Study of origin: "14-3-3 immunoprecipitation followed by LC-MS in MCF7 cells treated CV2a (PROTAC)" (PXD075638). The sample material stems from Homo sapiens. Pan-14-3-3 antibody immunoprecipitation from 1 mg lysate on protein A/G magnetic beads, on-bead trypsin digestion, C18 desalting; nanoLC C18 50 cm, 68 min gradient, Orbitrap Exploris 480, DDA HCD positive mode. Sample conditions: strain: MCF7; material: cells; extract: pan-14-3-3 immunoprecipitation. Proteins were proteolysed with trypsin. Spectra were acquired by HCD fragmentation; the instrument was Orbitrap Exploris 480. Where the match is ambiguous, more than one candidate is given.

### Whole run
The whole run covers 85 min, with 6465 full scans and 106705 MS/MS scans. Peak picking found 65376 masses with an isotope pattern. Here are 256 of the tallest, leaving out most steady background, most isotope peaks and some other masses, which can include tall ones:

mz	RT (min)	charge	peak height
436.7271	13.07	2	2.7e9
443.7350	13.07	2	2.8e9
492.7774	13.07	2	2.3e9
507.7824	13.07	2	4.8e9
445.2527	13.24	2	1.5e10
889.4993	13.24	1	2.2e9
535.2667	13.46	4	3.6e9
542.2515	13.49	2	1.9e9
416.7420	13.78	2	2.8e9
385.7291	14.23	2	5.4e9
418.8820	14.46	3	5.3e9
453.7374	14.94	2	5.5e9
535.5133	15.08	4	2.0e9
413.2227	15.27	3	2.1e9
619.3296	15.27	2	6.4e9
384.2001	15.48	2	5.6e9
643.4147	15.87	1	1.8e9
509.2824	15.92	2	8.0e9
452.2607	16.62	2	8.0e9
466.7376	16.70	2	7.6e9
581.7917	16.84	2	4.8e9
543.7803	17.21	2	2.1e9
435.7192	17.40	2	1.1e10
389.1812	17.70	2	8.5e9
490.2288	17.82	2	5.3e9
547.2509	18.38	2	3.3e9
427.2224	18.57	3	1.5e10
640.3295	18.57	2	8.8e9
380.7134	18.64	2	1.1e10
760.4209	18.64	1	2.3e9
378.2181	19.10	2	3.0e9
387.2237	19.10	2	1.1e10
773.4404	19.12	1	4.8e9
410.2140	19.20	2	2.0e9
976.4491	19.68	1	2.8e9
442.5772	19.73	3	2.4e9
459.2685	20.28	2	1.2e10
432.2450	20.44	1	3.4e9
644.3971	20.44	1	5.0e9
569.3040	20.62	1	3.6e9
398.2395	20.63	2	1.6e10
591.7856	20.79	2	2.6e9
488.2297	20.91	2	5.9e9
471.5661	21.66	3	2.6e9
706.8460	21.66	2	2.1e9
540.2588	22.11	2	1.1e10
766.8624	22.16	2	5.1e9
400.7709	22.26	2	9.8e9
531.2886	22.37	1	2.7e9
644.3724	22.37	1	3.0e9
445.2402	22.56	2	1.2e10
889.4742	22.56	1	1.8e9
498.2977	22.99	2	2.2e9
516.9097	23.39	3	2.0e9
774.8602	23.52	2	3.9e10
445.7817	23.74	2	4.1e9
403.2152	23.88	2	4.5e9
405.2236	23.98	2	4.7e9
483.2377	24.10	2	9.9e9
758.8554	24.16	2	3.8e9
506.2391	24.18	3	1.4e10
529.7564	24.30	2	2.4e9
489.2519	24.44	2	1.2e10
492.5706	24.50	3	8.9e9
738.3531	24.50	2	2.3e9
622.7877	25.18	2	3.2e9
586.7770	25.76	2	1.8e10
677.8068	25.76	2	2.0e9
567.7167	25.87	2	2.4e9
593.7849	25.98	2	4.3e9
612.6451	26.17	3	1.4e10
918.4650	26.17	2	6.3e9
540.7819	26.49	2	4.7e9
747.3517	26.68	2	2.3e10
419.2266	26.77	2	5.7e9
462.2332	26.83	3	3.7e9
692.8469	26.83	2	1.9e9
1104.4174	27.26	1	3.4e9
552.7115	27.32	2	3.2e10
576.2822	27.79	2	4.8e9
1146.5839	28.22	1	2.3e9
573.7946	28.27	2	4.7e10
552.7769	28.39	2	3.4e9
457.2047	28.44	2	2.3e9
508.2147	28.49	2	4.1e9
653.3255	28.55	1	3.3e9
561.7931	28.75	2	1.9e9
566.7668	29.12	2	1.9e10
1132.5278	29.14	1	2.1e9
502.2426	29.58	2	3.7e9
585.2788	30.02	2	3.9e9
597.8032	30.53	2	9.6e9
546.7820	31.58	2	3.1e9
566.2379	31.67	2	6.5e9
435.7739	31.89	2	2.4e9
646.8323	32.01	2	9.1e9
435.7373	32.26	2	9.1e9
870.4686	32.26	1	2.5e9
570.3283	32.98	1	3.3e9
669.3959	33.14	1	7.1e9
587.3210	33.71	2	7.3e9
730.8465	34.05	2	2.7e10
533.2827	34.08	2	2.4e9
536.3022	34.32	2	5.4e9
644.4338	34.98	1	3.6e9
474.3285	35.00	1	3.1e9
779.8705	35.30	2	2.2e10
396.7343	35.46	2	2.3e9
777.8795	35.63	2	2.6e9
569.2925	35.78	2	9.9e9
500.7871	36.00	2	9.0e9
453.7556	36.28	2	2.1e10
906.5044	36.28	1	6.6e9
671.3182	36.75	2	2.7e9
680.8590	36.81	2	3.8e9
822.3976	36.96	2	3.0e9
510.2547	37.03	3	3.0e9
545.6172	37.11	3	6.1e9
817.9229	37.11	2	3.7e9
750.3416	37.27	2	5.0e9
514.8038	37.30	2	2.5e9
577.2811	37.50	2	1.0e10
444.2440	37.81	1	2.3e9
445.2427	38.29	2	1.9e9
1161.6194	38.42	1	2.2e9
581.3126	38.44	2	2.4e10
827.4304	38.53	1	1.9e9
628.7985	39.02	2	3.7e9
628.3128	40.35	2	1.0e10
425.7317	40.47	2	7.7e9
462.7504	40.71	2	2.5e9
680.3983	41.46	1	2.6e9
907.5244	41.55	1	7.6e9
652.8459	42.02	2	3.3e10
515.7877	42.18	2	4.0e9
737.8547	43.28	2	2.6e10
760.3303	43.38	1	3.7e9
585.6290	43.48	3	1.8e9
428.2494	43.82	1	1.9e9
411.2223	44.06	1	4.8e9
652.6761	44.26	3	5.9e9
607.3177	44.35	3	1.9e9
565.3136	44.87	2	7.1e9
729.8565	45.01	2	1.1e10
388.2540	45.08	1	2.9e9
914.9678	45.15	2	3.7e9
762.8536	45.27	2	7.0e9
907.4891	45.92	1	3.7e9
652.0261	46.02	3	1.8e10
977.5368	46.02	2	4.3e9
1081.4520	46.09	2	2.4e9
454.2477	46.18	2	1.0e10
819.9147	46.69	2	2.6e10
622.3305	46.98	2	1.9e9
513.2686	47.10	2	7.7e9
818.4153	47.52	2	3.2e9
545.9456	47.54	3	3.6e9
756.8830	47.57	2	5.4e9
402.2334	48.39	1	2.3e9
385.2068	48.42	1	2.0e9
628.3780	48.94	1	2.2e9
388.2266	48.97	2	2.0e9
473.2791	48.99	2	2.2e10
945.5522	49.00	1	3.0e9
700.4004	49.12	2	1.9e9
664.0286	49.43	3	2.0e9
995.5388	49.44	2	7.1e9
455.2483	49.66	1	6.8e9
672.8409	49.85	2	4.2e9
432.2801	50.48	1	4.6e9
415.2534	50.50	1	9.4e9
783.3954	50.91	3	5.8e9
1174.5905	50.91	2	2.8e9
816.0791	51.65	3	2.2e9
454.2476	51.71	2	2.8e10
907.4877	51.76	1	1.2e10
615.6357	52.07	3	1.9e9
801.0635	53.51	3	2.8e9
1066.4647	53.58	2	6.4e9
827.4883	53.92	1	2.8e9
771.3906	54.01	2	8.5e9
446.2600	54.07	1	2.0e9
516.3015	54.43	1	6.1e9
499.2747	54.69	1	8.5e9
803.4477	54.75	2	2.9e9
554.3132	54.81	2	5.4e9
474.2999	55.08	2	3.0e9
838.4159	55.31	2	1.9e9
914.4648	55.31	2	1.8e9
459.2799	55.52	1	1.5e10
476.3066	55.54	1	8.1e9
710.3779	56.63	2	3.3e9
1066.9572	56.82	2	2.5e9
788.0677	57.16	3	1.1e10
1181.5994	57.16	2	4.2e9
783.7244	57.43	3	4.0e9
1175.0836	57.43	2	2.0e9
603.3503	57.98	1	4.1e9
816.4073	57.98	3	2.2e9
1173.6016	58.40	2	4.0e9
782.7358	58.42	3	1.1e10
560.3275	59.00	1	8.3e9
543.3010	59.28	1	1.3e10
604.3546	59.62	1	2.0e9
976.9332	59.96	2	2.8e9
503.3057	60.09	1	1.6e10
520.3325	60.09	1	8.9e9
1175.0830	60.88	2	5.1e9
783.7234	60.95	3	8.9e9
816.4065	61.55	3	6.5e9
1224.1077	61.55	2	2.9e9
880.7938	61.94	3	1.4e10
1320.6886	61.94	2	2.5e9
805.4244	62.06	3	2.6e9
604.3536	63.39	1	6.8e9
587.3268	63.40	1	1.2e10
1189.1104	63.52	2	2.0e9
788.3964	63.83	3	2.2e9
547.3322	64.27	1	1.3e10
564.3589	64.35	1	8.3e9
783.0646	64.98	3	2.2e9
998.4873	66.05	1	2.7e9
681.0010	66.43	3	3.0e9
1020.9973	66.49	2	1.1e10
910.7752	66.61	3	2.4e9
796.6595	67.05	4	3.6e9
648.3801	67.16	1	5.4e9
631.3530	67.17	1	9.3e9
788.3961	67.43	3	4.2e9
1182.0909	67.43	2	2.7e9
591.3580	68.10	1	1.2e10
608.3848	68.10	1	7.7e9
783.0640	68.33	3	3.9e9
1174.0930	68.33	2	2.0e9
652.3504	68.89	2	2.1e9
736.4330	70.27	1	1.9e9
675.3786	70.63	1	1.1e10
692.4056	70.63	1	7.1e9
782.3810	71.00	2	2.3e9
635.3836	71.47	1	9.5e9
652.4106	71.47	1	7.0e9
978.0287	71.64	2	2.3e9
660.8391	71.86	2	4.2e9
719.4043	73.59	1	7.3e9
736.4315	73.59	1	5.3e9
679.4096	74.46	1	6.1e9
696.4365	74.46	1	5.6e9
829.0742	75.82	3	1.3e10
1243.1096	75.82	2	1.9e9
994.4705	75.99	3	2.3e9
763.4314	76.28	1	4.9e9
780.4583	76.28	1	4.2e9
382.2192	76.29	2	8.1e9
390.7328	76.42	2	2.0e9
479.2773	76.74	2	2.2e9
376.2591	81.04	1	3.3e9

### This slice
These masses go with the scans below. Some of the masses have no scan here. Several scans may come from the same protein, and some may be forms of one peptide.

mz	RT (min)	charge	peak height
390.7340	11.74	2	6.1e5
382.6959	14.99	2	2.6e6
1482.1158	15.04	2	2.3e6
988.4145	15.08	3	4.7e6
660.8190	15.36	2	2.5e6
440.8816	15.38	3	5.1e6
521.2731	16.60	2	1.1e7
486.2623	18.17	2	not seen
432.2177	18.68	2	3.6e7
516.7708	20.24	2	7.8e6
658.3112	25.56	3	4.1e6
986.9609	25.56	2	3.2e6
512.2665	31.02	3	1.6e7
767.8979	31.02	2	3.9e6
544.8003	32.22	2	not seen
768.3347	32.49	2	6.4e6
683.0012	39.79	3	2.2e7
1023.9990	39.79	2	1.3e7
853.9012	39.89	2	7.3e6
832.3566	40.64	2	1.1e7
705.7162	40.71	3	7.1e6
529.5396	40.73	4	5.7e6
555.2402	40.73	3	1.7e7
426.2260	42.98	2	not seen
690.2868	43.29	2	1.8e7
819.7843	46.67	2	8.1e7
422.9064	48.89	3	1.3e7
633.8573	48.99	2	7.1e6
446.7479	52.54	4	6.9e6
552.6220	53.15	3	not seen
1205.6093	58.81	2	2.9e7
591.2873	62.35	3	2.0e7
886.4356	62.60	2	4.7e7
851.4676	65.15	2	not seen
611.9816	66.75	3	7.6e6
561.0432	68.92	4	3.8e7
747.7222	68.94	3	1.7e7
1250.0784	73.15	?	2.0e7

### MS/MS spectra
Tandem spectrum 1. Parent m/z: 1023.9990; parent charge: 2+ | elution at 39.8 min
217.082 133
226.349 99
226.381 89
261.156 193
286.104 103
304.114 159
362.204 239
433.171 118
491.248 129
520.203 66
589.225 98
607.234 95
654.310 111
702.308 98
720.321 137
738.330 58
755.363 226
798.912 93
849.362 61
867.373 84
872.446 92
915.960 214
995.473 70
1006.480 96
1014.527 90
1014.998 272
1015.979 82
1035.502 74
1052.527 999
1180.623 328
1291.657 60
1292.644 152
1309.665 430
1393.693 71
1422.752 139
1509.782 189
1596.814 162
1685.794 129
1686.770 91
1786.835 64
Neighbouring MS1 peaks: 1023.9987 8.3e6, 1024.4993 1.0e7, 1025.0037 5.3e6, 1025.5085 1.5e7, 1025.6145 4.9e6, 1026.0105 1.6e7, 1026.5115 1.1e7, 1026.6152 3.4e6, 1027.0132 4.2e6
Explained peaks: y2 +NK 261.156; y3 +T 362.204; y4 +E 491.248; y5 +Y 654.310; y6 +T 755.363; y9 +PSI 1052.527; y10 +K 1180.623; y11 +E 1309.665; y12 +I 1422.752; y13 +S 1509.782; y14 +S 1596.814; y14 2+ 798.912; y15 2+ +F 872.446; y16 2+ +S 915.960; b2 +SE 217.082; b3 +S 304.114; b7 738.330; b8 +E 867.373; b9 +K 995.473; b12 +PSI 1292.644; b13 +T 1393.693; b15 +YE 1685.794; b16 +T 1786.835; y9-NH3 1035.502; y11-H2O 1291.657; b3-H2O 286.104; b4-H2O 433.171; b5-H2O 520.203; b6-H2O 607.234; b7-H2O 720.321; b8-H2O 849.362; precursor-H2O 2+ 1014.998
Possible sequences:
* SESFSSIEKPSITYETNK	99%
Protein: SUN domain-containing ossification factor (SUCO, Q9UBS9)

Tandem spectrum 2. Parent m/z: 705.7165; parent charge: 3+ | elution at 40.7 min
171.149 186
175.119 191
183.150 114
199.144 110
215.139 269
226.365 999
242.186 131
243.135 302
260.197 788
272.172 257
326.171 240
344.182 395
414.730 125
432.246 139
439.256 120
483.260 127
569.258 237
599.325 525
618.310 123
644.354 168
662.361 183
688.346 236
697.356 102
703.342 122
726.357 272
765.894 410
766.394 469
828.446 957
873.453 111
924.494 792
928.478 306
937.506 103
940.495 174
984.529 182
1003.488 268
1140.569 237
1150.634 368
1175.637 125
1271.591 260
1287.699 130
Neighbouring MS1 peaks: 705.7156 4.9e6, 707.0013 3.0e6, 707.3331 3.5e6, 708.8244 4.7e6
Explained peaks: y2 +IK 260.197; y4 +GD 432.246; y6 +AN[+0.9840] 618.310; y8 +PI 828.446; y8 2+ 414.730; y9 2+ +H 483.260; y11 +PL 1175.637; y14 2+ +PEE 765.894; b2 +IE 243.135; b3 +T 344.182; b8 940.495; b10 +PL 1150.634; b11 +H 1287.699; b11 2+ 644.354; b17 2+ 928.478; y2-H2O 242.186; b3-H2O 326.171; b4-H2O 439.256; a2 215.139; int PIAN[+0.9840]GD 569.258; int PEEPLH 703.342; y14 2+ 13C 766.394
Possible sequences:
* IETIKPEEPLHPIAN[+0.9840]GDIK	98%
Protein: SUN domain-containing ossification factor (SUCO, Q9UBS9)

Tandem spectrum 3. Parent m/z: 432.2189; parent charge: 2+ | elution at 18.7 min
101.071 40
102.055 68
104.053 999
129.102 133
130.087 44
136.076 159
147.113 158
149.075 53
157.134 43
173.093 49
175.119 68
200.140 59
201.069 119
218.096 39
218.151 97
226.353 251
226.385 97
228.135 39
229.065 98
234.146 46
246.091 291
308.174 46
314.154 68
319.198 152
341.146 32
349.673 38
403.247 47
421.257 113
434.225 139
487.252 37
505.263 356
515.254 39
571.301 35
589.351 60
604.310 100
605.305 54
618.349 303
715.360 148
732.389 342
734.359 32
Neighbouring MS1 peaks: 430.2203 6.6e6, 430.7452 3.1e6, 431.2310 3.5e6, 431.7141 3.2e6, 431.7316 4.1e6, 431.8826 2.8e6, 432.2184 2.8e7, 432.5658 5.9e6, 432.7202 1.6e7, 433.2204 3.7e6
Explained peaks: y1 +K 147.113; y2 +A 218.151; y3 +T 319.198; y4 +D 434.225; y5 +A 505.263; y6 +I 618.349; y7 +N 732.389; b2 +MN 246.091; y1-H2O 129.102; y1-NH3 130.087; y2-H2O 200.140; y5-H2O 487.252; y7-NH3 715.360; b2-NH3 229.065; a2 218.096; int TA 173.093; int NI 228.135; imm M 104.053
Possible sequences:
* MNIADTAK	99%
Protein: SUN domain-containing ossification factor (SUCO, Q9UBS9)

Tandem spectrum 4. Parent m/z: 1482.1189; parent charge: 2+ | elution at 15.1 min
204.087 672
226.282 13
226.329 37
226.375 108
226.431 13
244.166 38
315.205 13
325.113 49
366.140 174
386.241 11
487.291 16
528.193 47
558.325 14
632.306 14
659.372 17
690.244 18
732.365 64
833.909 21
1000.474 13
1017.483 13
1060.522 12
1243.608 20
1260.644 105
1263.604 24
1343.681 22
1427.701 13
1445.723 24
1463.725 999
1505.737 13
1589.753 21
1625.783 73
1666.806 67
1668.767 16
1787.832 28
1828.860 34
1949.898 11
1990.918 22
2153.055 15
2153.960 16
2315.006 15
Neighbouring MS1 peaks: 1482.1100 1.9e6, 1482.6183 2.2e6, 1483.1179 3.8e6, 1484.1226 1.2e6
Explained peaks: y2 +PK 244.166; y3 +A 315.205; y4 +A 386.241; y5 +T 487.291; y6 +A 558.325; y7 +T 659.372; y11 1060.522; b11 1017.483; b11-NH3 1000.474; oxonium HexNAc 204.087; oxonium HexHexNAc 366.140; oxonium Hex2HexNAc 528.193; Y1 2+ 732.365; Y2 2+ 833.909; Y0 1260.644; Y1 1463.725; Y2 1666.806; Y3 1828.860; Y4 1990.918
Possible sequences:
* SISEN[+1702.5813]ATATAAPK	90%
Protein: SUN domain-containing ossification factor (SUCO, Q9UBS9)

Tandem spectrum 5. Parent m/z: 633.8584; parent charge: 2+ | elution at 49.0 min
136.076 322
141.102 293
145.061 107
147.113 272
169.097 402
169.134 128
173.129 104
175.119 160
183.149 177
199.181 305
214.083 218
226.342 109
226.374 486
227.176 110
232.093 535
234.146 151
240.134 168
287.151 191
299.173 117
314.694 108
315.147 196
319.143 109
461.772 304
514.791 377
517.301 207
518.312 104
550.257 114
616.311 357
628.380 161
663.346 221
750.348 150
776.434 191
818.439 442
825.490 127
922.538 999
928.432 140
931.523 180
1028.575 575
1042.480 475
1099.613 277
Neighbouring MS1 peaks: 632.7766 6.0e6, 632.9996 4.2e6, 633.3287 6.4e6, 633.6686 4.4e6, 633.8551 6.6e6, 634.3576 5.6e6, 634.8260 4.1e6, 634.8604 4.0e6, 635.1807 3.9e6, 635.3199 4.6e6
Explained peaks: y1 +K 147.113; y7 825.490; y8 +P 922.538; y8 2+ 461.772; y9 2+ +L 518.312; b2 +SG 145.061; b3 +S 232.093; b3-H2O 214.083; int PSLHDI 663.346
Possible sequences:
* SGSLPSLHDIIK	90%
Protein: SUN domain-containing ossification factor (SUCO, Q9UBS9)
Probable second peptide in the scan: APAPLGTVADSLR (2+), giving b2 169.097; y1 175.119; b3 240.134; y8 818.439; y9 931.523; y10 1028.575; y11 1099.613

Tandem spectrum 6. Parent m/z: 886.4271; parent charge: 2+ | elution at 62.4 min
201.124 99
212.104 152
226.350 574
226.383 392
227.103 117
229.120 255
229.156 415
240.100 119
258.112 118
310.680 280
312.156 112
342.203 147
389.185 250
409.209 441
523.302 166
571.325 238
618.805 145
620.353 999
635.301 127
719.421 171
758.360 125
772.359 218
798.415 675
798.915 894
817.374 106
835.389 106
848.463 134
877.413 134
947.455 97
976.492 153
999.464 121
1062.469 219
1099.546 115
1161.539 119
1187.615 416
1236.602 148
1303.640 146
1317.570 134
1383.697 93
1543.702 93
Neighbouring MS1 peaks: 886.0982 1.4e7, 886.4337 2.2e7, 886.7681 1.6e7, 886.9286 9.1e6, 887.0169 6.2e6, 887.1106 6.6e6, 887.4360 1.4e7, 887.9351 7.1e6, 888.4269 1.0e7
Explained peaks: y2 +PL 229.156; y3 +C[+57.0215] 389.185; y11 1317.570; b2 +VE 229.120; b3 +L 342.203; b10 1099.546; b11 +H 1236.602; b11 2+ 618.805; b13 +FC[+57.0215] 1543.702; b13 2+ 772.359; a2 201.124
Possible sequences:
* VELLSHFGSEHFC[+57.0215]PL	99%
Protein: SUN domain-containing ossification factor (SUCO, Q9UBS9)

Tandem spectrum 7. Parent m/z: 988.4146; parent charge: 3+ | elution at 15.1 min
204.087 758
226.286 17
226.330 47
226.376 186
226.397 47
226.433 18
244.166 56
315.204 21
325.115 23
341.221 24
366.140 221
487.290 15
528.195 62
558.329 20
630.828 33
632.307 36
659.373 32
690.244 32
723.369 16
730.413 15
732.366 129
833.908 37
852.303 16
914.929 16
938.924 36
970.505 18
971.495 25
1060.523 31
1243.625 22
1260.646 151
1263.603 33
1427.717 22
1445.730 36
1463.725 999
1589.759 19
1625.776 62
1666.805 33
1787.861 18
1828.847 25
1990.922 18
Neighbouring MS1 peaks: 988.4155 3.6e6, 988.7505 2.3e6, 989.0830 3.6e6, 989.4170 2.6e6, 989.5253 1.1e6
Explained peaks: y2 +PK 244.166; y3 +A 315.204; y5 +TA 487.290; y6 +A 558.329; y7 +T 659.373; y8 +A 730.413; y11 +SEN 1060.523; oxonium HexNAc 204.087; oxonium HexHexNAc 366.140; oxonium Hex2HexNAc 528.195; Y0 2+ 630.828; Y1 2+ 732.366; Y2 2+ 833.908; Y3 2+ 914.929; Y0 1260.646; Y1 1463.725; Y2 1666.805; Y3 1828.847; Y4 1990.922
Possible sequences:
* SISEN[+1702.5813]ATATAAPK	90%
Protein: SUN domain-containing ossification factor (SUCO, Q9UBS9)

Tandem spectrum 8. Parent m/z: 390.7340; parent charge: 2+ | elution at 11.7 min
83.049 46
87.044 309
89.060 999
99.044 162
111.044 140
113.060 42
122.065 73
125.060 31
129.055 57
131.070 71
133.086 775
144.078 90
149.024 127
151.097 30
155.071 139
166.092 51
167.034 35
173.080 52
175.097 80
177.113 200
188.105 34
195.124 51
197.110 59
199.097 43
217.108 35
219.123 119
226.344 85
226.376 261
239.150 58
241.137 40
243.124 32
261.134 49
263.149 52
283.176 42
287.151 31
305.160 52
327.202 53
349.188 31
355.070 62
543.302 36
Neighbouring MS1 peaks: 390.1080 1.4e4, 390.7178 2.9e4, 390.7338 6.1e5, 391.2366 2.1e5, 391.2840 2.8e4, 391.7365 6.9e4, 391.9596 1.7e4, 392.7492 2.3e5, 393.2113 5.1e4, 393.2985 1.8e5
Explained peaks: none made
Possible sequences: no reliable match

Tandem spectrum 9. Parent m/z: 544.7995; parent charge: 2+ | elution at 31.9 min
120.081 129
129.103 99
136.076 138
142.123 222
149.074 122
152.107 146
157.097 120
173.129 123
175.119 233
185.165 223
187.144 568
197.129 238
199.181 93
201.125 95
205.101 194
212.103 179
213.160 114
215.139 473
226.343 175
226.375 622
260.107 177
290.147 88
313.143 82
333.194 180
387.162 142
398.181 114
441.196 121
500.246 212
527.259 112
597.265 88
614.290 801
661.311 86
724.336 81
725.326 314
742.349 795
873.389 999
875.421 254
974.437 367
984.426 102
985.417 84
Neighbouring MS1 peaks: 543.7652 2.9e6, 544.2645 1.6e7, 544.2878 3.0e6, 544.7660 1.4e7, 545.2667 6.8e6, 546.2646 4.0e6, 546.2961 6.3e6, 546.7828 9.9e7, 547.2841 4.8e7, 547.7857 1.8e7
Explained peaks: none made
Possible sequences: no reliable match

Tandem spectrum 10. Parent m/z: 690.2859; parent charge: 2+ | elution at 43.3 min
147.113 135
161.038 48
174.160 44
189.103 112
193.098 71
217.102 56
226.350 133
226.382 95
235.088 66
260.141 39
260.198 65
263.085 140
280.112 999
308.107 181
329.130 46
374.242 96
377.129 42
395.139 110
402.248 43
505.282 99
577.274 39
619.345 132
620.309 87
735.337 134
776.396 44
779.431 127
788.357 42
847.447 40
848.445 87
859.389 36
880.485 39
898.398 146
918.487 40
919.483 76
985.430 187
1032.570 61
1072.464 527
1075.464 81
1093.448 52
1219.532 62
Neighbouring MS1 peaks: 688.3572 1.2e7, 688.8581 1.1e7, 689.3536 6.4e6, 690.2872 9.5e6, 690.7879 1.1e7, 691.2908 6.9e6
Explained peaks: y1 +K 147.113; y2 +L 260.198; y3 +N 374.242; y4 +M 505.282; y5 +D 620.309; y6 +D 735.337; y7 +Y 898.398; y8 +S 985.430; y9 +S 1072.464; y10 +F 1219.532; b2 +C[+57.0215]F 308.107; b3 +S 395.139; b3-H2O 377.129; a2 280.112
Possible sequences:
* C[+57.0215]FSSYDDMNLK	99%
Protein: SUN domain-containing ossification factor (SUCO, Q9UBS9)

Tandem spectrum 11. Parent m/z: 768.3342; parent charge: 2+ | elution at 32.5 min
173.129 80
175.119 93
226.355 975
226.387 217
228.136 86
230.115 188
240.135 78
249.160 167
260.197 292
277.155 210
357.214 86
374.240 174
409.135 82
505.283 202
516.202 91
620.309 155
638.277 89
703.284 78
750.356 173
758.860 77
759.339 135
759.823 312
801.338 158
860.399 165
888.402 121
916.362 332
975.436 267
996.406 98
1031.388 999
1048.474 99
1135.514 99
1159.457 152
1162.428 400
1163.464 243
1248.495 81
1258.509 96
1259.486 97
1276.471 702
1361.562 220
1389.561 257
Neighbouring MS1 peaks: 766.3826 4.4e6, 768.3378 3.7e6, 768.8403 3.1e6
Against scan 10, this peptide measures about 156.10 Da heavier. The peaks in common include scan 10's y2, y3, y4 and y5.
Explained peaks: y2 +LK 260.197; y3 +N 374.240; y4 +M 505.283; y5 +D 620.309; b5 638.277; b6 +Y 801.338; b7 +D 916.362; b8 +D 1031.388; b8 2+ 516.202; b9 +M 1162.428; b10 +N 1276.471; b11 +L 1389.561; y3-NH3 357.214; y11-H2O 1361.562; precursor-H2O 2+ 759.339; precursor-NH3 2+ 759.823; int NL 228.136
Possible sequences:
* RC[+57.0215]FSSYDDMNLK	99%
Protein: SUN domain-containing ossification factor (SUCO, Q9UBS9)

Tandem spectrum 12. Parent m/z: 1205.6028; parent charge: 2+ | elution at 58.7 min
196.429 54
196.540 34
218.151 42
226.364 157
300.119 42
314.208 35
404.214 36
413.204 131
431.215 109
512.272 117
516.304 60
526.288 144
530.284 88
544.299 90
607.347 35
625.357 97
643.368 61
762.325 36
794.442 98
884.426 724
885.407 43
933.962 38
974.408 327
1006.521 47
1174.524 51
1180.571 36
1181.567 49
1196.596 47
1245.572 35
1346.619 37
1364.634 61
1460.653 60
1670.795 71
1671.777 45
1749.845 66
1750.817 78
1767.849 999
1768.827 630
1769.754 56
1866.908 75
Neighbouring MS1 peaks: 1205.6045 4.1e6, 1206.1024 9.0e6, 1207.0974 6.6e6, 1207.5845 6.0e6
Explained peaks: y2 +AK 218.151; y4 +GE 404.214; y7 +NED 762.325; y9 +PD 974.408; y11 +TV 1174.524; y12 +A 1245.572; y13 +T 1346.619; y14 +N 1460.653; y16 +PI 1670.795; y17 +P 1767.849; y17 2+ 884.426; y18 +V 1866.908; y18 2+ 933.962; b4 431.215; b5 +I 544.299; b6 +V 643.368; y17-H2O 1749.845; y17-NH3 1750.817; b4-H2O 413.204; b5-H2O 526.288; b6-H2O 625.357; a5 516.304; precursor-H2O 2+ 1196.596; int TIV 314.208
Possible sequences:
* LSETIVPPINTATVPDNEDGEAK	99%
Protein: SUN domain-containing ossification factor (SUCO, Q9UBS9)

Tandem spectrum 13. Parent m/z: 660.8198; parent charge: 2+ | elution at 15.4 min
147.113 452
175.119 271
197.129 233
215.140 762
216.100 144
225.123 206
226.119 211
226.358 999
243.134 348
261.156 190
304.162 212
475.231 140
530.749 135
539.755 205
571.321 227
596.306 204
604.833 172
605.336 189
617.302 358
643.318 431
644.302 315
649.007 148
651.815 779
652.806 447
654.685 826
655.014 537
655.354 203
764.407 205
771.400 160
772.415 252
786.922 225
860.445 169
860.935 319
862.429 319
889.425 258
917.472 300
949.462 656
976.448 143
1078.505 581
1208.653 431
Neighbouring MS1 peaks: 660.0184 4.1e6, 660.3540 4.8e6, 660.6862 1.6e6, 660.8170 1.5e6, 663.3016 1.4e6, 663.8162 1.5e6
Explained peaks: y1 +K 147.113; y7 862.429; y8 +S 949.462; y8 2+ 475.231; y9 +E 1078.505; y9 2+ 539.755; b2 +EL 243.134; y9-H2O 2+ 530.749; b2-H2O 225.123; a2 215.140; precursor-H2O 2+ 651.815
Possible sequences:
* ELESSEDRLDK	99%
Protein: Leucine zipper protein 1 (LUZP1, Q86V48)

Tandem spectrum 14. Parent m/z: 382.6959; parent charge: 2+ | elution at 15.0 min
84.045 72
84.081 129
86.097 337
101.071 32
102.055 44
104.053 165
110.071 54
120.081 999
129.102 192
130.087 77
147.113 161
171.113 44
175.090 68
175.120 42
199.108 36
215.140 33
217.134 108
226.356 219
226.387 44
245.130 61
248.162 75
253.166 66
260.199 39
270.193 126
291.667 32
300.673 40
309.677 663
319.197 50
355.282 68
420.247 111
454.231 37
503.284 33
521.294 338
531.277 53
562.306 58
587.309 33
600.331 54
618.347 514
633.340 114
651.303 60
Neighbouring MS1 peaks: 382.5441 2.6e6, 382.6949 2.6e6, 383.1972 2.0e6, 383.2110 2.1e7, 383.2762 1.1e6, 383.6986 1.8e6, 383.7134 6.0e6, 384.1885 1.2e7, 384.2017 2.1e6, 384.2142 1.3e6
Explained peaks: y1 +K 147.113; y5 562.306; y6 +A 633.340; y1-H2O 129.102; y1-NH3 130.087; a2 175.090; imm K-NH3 84.081; imm L/I 86.097; imm M 104.053
Possible sequences:
* MAC[+57.0215]LAAK	90%
Protein: Unconventional myosin-XIX (MYO19, Q96H55)

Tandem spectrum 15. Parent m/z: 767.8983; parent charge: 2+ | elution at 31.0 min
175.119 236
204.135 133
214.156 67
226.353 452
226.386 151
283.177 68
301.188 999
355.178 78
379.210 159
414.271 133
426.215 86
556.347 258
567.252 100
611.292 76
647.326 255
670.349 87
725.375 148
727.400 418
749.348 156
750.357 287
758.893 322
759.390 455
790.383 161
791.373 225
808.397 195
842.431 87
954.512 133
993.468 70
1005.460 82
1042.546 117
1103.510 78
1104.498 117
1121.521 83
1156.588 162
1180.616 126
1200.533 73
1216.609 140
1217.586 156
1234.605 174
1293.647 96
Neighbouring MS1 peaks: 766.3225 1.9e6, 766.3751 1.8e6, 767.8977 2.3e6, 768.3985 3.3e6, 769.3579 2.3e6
Explained peaks: y2 +GK 204.135; y3 +P 301.188; y4 +L 414.271; y7 +PSE 727.400; y8 +D 842.431; y10 +SL 1042.546; y11 +N 1156.588; y12 +H 1293.647; y12 2+ 647.326; b3 +QLH 379.210; b7 808.397; b10 +PSE 1121.521; b11 +L 1234.605; y3-H2O 283.177; b7-H2O 790.383; b7-NH3 791.373; b10-H2O 1103.510; b10-NH3 1104.498; b11-H2O 1216.609; b11-NH3 1217.586; a2 214.156; precursor-H2O 2+ 758.893; precursor-NH3 2+ 759.390
Possible sequences:
* QLHNSLDPSELPGK	99%
Protein: Leucine zipper protein 1 (LUZP1, Q86V48)

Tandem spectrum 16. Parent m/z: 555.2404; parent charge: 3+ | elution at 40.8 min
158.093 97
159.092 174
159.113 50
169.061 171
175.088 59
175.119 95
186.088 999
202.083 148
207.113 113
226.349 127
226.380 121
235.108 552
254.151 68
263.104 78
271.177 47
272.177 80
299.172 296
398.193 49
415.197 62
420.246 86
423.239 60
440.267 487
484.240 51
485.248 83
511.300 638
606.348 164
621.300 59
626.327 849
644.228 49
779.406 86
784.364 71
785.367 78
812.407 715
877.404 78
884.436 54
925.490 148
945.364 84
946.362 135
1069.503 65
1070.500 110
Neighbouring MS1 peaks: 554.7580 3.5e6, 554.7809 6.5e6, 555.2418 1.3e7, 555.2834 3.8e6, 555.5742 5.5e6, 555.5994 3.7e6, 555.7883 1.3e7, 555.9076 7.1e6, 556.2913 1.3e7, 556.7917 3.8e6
Explained peaks: y4 484.240; y5 +H 621.300; y6 +Y 784.364; y9 +GEV 1069.503; b2 +DF 263.104; a2 235.108
Possible sequences:
* DFSNMGEVYHSSYK	90%
Protein: SUN domain-containing ossification factor (SUCO, Q9UBS9)
Probable second peptide in the scan: ANLWDAPPAR (2+), giving y1 175.119; b2 186.088; b3 299.172; y5 511.300; y6 626.327; y7 812.407; y8 925.490

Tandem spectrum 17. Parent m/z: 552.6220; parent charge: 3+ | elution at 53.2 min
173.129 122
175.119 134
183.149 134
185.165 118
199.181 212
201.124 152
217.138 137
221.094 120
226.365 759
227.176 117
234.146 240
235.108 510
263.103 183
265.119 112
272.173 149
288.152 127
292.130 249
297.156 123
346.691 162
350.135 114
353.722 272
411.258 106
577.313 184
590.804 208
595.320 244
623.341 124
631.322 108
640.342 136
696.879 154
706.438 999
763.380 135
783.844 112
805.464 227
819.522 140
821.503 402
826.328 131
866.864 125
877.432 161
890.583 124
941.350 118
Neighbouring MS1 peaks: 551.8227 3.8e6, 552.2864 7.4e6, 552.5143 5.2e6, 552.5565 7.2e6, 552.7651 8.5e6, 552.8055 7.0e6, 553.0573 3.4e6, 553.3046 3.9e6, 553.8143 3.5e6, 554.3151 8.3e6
Explained peaks: y10 2+ 590.804; y11 2+ +V 640.342; y12 2+ +L 696.879; b2 +DF 263.103; b8 877.432; a2 235.108
Possible sequences:
* DFLVSISDRYPTNK at M+1	70%
Protein: SUN domain-containing ossification factor (SUCO, Q9UBS9), if the peptide is right

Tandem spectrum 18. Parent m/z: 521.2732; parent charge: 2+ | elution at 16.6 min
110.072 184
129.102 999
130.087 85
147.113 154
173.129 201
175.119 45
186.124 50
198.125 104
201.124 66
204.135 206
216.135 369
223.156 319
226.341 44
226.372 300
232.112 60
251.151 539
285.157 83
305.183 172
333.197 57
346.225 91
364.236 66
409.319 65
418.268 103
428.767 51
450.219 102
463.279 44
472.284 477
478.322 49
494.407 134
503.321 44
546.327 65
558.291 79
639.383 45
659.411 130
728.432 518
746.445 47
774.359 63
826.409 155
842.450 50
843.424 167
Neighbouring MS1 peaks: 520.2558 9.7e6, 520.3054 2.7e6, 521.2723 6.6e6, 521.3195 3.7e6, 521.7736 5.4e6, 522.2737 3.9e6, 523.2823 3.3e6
Explained peaks: y1 +K 147.113; y2 +G 204.135; y3 +T 305.183; y4 +L 418.268; y5 +Q 546.327; y6 +L 659.411; y7 +S[+79.9663] 826.409; b2 +SK 216.135; y1-H2O 129.102; y1-NH3 130.087; y2-H2O 186.124; y4-NH3 2+ 201.124; y7-H3PO4 728.432; y8-H3PO4 2+ 428.767; b2-H2O 198.125; b3-H3PO4 285.157; b6-H3PO4 639.383; precursor-H3PO4 2+ 472.284
Possible sequences:
* SKS[+79.9663]LQLTGK	99%
Protein: SUN domain-containing ossification factor (SUCO, Q9UBS9)

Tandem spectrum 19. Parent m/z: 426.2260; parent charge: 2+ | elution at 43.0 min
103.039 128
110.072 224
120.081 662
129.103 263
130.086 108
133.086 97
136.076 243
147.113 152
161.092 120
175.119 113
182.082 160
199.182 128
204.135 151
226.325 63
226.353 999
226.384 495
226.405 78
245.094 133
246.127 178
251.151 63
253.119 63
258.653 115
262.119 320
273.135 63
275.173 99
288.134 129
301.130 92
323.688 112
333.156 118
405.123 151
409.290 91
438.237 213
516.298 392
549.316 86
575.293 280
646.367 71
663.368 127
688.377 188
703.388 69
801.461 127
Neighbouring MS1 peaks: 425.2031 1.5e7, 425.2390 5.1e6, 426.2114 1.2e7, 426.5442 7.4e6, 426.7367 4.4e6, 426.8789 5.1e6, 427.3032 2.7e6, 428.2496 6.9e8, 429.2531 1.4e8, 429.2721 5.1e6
Explained peaks: y1 +R 175.119; y4 +PLM 516.298; y4 2+ 258.653; y5 +F 663.368; a2 161.092; imm F 120.081
Possible sequences:
* TSFPLMR	85%
Protein: SUN domain-containing ossification factor (SUCO, Q9UBS9)

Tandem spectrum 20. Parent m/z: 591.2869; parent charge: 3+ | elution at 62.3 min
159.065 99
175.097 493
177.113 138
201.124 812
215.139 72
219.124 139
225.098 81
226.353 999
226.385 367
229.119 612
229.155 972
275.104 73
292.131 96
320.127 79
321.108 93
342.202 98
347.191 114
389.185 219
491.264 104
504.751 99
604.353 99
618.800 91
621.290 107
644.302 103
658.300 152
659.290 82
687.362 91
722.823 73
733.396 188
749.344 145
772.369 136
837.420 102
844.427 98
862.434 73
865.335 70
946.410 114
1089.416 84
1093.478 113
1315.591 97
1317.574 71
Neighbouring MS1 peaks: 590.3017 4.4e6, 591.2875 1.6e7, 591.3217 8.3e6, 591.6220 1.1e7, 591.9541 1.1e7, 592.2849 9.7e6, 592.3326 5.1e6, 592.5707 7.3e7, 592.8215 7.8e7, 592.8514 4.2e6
The same neutral mass as scan 6, at another charge and at about the same time. Recurring here: scan 6's b2, b3, b11 2+, y2, y3 and y11.
Explained peaks: y2 +PL 229.155; y3 +C[+57.0215] 389.185; y8 946.410; y9 +F 1093.478; y11 +SH 1317.574; y11 2+ 659.290; y13 2+ +LL 772.369; b2 +VE 229.119; b3 +L 342.202; b11 2+ 618.800; a2 201.124; int SH 225.098; int FGS 292.131
Possible sequences:
* VELLSHFGSEHFC[+57.0215]PL	99%
Protein: SUN domain-containing ossification factor (SUCO, Q9UBS9)

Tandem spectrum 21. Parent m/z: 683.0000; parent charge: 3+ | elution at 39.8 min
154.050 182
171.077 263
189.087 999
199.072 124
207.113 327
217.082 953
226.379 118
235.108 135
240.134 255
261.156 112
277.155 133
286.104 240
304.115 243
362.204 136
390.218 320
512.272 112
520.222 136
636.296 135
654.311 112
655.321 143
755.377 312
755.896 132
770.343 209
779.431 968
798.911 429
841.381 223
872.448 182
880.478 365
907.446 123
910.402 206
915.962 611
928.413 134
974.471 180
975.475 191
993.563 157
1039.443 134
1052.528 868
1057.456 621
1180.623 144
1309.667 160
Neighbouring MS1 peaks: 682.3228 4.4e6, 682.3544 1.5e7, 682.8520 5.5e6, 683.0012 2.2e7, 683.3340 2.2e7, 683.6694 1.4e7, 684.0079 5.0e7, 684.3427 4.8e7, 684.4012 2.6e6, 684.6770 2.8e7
The same neutral mass as scan 1, in a different charge state and at about the same time. Recurring here: that scan's y3, y5, y9, y10, y11, y14 2+, y15 2+ and y16 2+.
Explained peaks: y2 +NK 261.156; y3 +T 362.204; y5 +YE 654.311; y9 1052.528; y10 +K 1180.623; y11 +E 1309.667; y14 2+ +SSI 798.911; y15 2+ +F 872.448; y16 2+ +S 915.962; b2 +SE 217.082; b3 +S 304.115; y5-H2O 636.296; y16-NH3 2+ 907.446; b2-H2O 199.072; b3-H2O 286.104; a2 189.087; int SF-CO 207.113; int SF 235.108
Possible sequences:
* SESFSSIEKPSITYETNK	99%
Protein: SUN domain-containing ossification factor (SUCO, Q9UBS9)

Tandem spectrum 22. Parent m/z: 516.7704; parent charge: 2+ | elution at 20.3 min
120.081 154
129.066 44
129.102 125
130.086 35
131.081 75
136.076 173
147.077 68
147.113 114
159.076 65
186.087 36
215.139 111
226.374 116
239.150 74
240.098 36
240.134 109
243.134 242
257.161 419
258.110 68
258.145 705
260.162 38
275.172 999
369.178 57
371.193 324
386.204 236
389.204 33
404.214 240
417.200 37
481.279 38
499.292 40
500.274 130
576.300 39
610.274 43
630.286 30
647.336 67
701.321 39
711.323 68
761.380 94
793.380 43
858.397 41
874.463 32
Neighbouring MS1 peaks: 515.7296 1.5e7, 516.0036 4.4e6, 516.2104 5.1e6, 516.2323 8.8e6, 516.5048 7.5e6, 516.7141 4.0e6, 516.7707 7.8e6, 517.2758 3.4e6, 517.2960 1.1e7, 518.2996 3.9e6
Explained peaks: y1 +K 147.113; y5 576.300; y6 +A 647.336; y7 +N 761.380; y8 +L 874.463; b2 +SA 159.076; b4 +LN 386.204; y1-H2O 129.102; y1-NH3 130.086; b4-NH3 369.178; a2 131.081
Possible sequences:
* SALNASDNLK	90%
Protein: SUN domain-containing ossification factor (SUCO, Q9UBS9)

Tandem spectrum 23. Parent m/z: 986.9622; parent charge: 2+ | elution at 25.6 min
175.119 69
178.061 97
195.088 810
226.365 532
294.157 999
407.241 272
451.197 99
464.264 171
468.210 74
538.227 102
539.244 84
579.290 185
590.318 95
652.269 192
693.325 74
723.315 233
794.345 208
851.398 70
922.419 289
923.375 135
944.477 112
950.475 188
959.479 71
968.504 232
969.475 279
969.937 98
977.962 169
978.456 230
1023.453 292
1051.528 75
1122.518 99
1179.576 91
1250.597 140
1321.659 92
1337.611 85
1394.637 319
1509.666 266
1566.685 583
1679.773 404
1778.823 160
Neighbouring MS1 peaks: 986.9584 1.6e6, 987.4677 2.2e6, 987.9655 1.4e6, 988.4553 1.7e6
Explained peaks: y4 451.197; y5 +S 538.227; y6 +N 652.269; y7 +A 723.315; y8 +A 794.345; y9 +Q 922.419; y10 +T 1023.453; y11 +V 1122.518; y13 +SQ 1337.611; y14 +G 1394.637; y15 +N[+0.9840] 1509.666; y16 +G 1566.685; y17 +L 1679.773; y18 +V 1778.823; b2 +GH 195.088; b3 +V 294.157; b4 +L 407.241; b5 +G 464.264; b6 +N[+0.9840] 579.290; b9 +GSQ 851.398; b10 +V 950.475; b11 +T 1051.528; b12 +Q 1179.576; b13 +A 1250.597; b14 +A 1321.659; precursor-H2O 2+ 977.962; precursor-NH3 2+ 978.456
Possible sequences:
* GHVLGN[+0.9840]GSQVTQAANSGC[+57.0215]SK	99%
Protein: Leucine zipper protein 1 (LUZP1, Q86V48)

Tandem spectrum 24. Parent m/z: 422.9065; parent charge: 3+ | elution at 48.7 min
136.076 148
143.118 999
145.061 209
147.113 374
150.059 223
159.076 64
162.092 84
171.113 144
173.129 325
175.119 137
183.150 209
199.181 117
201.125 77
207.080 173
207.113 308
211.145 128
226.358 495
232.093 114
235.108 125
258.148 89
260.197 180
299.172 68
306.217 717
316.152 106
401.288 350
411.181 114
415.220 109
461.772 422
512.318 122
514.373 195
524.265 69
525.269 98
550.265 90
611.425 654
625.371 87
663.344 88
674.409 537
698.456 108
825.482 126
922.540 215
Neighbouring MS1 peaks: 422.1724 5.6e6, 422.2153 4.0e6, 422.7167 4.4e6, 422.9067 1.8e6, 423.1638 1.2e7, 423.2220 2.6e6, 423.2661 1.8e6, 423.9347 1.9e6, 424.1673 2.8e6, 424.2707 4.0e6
Same neutral mass as scan 5, at another charge and at about the same time. Shared peaks include scan 5's b2, b3, y1, y7, y8 and y8 2+.
Explained peaks: y1 +K 147.113; y2 +I 260.197; y5 +HDI 625.371; y7 +SL 825.482; y8 +P 922.540; y8 2+ 461.772; b2 +SG 145.061; b3 +S 232.093
Possible sequences:
* SGSLPSLHDIIK	99%
Protein: SUN domain-containing ossification factor (SUCO, Q9UBS9)

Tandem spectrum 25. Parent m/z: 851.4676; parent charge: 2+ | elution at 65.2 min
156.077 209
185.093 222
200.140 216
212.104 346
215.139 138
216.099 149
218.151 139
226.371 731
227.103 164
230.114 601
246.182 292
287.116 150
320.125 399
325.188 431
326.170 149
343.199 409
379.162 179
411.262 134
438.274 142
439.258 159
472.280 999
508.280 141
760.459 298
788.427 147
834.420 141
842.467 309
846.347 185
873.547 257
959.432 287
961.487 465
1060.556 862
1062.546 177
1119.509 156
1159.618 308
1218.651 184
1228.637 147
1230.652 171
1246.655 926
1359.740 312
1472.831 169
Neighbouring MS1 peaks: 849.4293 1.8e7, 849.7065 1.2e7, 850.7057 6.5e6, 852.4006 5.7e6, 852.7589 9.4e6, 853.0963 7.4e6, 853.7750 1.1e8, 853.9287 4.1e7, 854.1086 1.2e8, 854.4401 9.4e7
Explained peaks: y2 +VK 246.182; y4 +PE 472.280; y9 961.487; y10 +V 1060.556; y11 +V 1159.618; y12 +S 1246.655; y13 +I 1359.740; y14 +L 1472.831; b2 +QT 230.114; b3 +L 343.199; b12 1230.652; y12-H2O 1228.637; b2-H2O 212.104; b3-H2O 325.188; b3-NH3 326.170; b4-H2O 438.274; b4-NH3 439.258; precursor-H2O 2+ 842.467; int TL 215.139; int PE 227.103
Possible sequences:
* QTLISVVDSSSLPEVK	99%
Protein: SUN domain-containing ossification factor (SUCO, Q9UBS9)
Probable second peptide in the scan: KTDDDAEAIC[+57.0215]SMC[+57.0215]NALTTAQIVK (3+), giving y7 760.459; b8 846.347; y8 873.547; b9 959.432; y11 1218.651

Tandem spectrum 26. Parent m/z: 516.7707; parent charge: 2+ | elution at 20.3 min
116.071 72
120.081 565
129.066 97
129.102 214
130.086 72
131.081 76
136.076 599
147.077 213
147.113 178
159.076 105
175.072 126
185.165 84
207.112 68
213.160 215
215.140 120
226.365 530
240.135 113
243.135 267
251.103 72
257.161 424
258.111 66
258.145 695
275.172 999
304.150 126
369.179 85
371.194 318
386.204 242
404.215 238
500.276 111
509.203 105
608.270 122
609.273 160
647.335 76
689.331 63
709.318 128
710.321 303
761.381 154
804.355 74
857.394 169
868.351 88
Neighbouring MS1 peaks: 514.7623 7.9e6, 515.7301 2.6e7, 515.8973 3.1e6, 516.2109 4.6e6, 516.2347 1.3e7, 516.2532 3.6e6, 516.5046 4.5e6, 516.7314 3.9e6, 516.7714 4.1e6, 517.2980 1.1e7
The same precursor as scan 22 and at about the same time. Recurring here: scan 22's b2, b4, y1, y6 and y7.
Explained peaks: y1 +K 147.113; y6 647.335; y7 +N 761.381; b2 +SA 159.076; b4 +LN 386.204; y1-H2O 129.102; y1-NH3 130.086; b4-NH3 369.179; a2 131.081
Possible sequences:
* SALNASDNLK	90%
Protein: SUN domain-containing ossification factor (SUCO, Q9UBS9)

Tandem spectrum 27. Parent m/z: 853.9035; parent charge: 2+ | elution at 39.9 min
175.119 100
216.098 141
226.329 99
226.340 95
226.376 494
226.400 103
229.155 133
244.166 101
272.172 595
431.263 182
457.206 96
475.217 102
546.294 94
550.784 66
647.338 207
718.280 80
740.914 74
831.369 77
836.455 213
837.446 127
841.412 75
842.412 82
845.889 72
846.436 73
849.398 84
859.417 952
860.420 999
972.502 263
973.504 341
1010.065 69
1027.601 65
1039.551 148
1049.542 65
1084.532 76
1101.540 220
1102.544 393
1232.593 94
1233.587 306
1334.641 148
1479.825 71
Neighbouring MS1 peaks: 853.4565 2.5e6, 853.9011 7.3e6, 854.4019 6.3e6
Explained peaks: y5 431.263; y6 +N[+0.9840] 546.294; y7 +T 647.338; y9 +PD 859.417; y10 +L 972.502; y11 +E 1101.540; y12 +M 1232.593; b5 475.217; y2-NH3 229.155; y9-H2O 841.412; y11-NH3 1084.532; b5-H2O 457.206; b7-NH3 718.280; y9 13C 860.420
Possible sequences:
* ASTNTMELPDTN[+0.9840]GAGVK	90%
Protein: Leucine zipper protein 1 (LUZP1, Q86V48)

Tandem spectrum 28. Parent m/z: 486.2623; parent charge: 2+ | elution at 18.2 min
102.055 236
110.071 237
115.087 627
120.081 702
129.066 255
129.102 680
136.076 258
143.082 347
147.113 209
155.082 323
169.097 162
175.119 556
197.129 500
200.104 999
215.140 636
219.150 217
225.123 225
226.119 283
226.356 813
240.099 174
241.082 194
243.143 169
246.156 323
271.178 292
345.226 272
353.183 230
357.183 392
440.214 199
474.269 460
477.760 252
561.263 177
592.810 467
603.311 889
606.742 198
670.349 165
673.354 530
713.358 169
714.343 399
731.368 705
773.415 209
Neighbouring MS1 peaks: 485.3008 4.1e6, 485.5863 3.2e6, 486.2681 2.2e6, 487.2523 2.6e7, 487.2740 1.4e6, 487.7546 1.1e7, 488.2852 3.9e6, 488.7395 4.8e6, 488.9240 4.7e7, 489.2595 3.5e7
Explained peaks: y1 +K 147.113; y6 673.354; b2 +AA 143.082; b3 +G 200.104; y1-H2O 129.102; a2 115.087
Possible sequences:
* AAGVPQVN[+0.9840]SK	30%
* AAGVPQ[+0.9840]VNSK	20%
Protein: Neurabin-2 (PPP1R9B, Q96SB3), if the peptide is right

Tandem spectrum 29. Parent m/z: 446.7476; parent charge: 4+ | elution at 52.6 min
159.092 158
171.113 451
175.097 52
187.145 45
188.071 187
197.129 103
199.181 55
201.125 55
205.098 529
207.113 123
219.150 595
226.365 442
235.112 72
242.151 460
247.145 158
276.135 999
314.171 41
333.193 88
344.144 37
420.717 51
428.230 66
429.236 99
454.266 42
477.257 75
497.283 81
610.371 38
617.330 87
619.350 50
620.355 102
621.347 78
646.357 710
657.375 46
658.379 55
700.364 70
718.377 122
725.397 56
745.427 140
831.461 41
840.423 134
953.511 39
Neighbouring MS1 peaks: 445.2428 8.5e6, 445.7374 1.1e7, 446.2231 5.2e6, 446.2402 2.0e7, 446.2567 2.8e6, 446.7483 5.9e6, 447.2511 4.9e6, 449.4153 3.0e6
Explained peaks: y5 497.283; y6 +I 610.371; y7 +D 725.397; y8 +D 840.423; y8 2+ 420.717; y9 +L 953.511; y9 2+ 477.257; b4 454.266; b5 +Y 617.330; b6 +T 718.377; b7 +I 831.461; b6-H2O 700.364
Possible sequences:
* KPIDYTILDDIGHGVK	90%
Protein: Abl interactor 2 (ABI2, Q9NYB9)

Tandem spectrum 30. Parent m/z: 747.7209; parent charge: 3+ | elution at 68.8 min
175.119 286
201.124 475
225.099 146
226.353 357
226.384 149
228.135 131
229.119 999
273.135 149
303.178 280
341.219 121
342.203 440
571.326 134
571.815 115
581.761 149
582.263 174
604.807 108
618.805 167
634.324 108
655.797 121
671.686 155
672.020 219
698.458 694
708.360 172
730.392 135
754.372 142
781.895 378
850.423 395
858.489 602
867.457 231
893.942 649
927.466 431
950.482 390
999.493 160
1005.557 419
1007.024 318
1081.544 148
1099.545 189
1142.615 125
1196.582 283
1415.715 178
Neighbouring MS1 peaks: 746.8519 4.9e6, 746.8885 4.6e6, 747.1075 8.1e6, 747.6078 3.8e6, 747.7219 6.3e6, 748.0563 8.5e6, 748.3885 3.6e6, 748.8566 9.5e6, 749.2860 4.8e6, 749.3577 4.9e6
Against scan 6, the neutral mass is about 469.30 Da heavier. Shared peaks include that scan's b2, b3, b10 and b11 2+. Shifted by that mass: that scan's y2 to 698.458 (y6 here), y3 to 858.489 (y7 here).
Explained peaks: y1 +R 175.119; y6 698.458; y7 +C[+57.0215] 858.489; y8 +F 1005.557; y9 +H 1142.615; y9 2+ 571.815; y12 +GSE 1415.715; y12 2+ 708.360; y13 2+ +F 781.895; y14 2+ +H 850.423; y15 2+ +S 893.942; y16 2+ +L 950.482; y17 2+ +L 1007.024; y17 3+ 671.686; b2 +VE 229.119; b3 +L 342.203; b10 1099.545; b11 2+ +H 618.805; y6-NH3 2+ 341.219; a2 201.124; int SH 225.099; y17 3+ 13C 672.020
Possible sequences:
* VELLSHFGSEHFC[+57.0215]PLSLIR	99%
Protein: SUN domain-containing ossification factor (SUCO, Q9UBS9)

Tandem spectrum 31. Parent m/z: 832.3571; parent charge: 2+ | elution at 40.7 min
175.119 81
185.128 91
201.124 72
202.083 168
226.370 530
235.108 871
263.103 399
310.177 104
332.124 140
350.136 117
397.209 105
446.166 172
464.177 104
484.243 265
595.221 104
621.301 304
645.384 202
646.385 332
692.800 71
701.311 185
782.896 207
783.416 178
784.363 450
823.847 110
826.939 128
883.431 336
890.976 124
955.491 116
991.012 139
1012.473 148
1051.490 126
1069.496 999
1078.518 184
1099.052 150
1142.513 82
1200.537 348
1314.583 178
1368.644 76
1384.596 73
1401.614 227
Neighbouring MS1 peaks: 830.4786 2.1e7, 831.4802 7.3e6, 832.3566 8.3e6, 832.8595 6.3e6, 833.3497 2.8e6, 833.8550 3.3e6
The same neutral mass as scan 16, at another charge and at about the same time. Shared peaks include scan 16's b2, y4, y5, y6 and y9.
Explained peaks: y2 +YK 310.177; y3 +S 397.209; y4 +S 484.243; y5 +H 621.301; y6 +Y 784.363; y7 +V 883.431; y8 +E 1012.473; y9 +G 1069.496; y10 +M 1200.537; y11 +N 1314.583; y12 +S 1401.614; y12 2+ 701.311; b2 +DF 263.103; b3 +S 350.136; b4 +N 464.177; b5 +M 595.221; y9-H2O 1051.490; y12-NH3 1384.596; y12-NH3 2+ 692.800; b3-H2O 332.124; b4-H2O 446.166; a2 235.108; precursor-NH3 2+ 823.847; int SN 202.083
Possible sequences:
* DFSNMGEVYHSSYK	99%
Protein: SUN domain-containing ossification factor (SUCO, Q9UBS9)

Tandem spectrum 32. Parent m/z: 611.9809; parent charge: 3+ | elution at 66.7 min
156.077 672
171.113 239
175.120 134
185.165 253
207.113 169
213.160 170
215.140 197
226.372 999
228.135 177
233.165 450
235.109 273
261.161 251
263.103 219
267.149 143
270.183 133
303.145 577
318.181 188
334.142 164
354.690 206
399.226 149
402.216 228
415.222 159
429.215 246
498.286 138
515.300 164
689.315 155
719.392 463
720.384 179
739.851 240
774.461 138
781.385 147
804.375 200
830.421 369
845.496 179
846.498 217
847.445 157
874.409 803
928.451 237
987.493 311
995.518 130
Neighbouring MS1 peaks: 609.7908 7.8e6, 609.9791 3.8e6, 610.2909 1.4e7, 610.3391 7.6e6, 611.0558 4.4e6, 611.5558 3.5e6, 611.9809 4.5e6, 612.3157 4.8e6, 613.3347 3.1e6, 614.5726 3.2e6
Explained peaks: y1 +H 156.077; y2 +F 303.145; y3 +V 402.216; y4 +L 515.300; y6 +GF 719.392; y7 +Q 847.445; b8 874.409; b9 +L 987.493; y7-NH3 830.421; int GFL 318.181
Possible sequences:
* KLADQC[+57.0215]TGLQGFLVFH	90%
Protein: Tubulin alpha-1B chain (TUBA1B, P68363) (or a close relative)

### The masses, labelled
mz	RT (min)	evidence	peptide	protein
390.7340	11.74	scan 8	not assigned	-
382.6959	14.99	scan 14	MAC[+57.0215]LAAK	MYO19
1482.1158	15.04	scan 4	SISEN[+1702.5813]ATATAAPK	SUCO
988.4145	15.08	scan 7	SISEN[+1702.5813]ATATAAPK	SUCO
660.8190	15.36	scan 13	ELESSEDRLDK	LUZP1
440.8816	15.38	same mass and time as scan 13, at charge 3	ELESSEDRLDK	LUZP1
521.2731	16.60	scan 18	SKS[+79.9663]LQLTGK	SUCO
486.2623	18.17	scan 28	AAGVPQVN[+0.9840]SK (only a guess)	PPP1R9B, if the peptide is right
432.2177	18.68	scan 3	MNIADTAK	SUCO
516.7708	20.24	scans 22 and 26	SALNASDNLK	SUCO
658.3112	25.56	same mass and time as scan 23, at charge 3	GHVLGN[+0.9840]GSQVTQAANSGC[+57.0215]SK	LUZP1
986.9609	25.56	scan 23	GHVLGN[+0.9840]GSQVTQAANSGC[+57.0215]SK	LUZP1
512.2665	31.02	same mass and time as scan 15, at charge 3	QLHNSLDPSELPGK	LUZP1
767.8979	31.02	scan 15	QLHNSLDPSELPGK	LUZP1
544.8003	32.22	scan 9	not assigned	-
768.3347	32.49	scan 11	RC[+57.0215]FSSYDDMNLK	SUCO
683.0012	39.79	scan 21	SESFSSIEKPSITYETNK	SUCO
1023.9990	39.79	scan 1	SESFSSIEKPSITYETNK	SUCO
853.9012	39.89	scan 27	ASTNTMELPDTN[+0.9840]GAGVK	LUZP1
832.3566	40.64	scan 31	DFSNMGEVYHSSYK	SUCO
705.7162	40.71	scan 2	IETIKPEEPLHPIAN[+0.9840]GDIK	SUCO
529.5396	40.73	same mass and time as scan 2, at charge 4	IETIKPEEPLHPIAN[+0.9840]GDIK	SUCO
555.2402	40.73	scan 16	DFSNMGEVYHSSYK	SUCO
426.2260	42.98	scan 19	TSFPLMR	SUCO
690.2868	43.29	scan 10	C[+57.0215]FSSYDDMNLK	SUCO
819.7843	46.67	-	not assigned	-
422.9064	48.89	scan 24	SGSLPSLHDIIK	SUCO
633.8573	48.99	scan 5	SGSLPSLHDIIK	SUCO
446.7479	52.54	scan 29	KPIDYTILDDIGHGVK	ABI2
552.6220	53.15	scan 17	DFLVSISDRYPTNK at M+1 (uncertain)	SUCO, if the peptide is right
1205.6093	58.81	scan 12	LSETIVPPINTATVPDNEDGEAK	SUCO
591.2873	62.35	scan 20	VELLSHFGSEHFC[+57.0215]PL	SUCO
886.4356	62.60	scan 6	VELLSHFGSEHFC[+57.0215]PL	SUCO
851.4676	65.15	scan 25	QTLISVVDSSSLPEVK	SUCO
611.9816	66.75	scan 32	KLADQC[+57.0215]TGLQGFLVFH	TUBA1B (or a close relative)
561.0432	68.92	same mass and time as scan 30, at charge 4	VELLSHFGSEHFC[+57.0215]PLSLIR	SUCO
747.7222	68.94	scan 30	VELLSHFGSEHFC[+57.0215]PLSLIR	SUCO
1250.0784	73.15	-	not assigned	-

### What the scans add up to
- Scans 1, 2, 3, 4, 5, 6, 7, 10, 11, 12, 16, 18, 19, 20, 21, 22, 24, 25, 26, 30 and 31: 15 peptides of SUN domain-containing ossification factor (SUCO, Q9UBS9). These scans cover residues 233-242, 429-447, 526-538, 781-798, 820-866, 1058-1069, 1072-1087, 1118-1136, 1146-1159 and 1224-1235 of its 1254 residues. Scan 17 may belong here too.
- Scans 13, 15, 23 and 27: 4 peptides of Leucine zipper protein 1 (LUZP1, Q86V48). These scans cover residues 164-174, 543-562, 723-739 and 1038-1051 of its 1076 residues.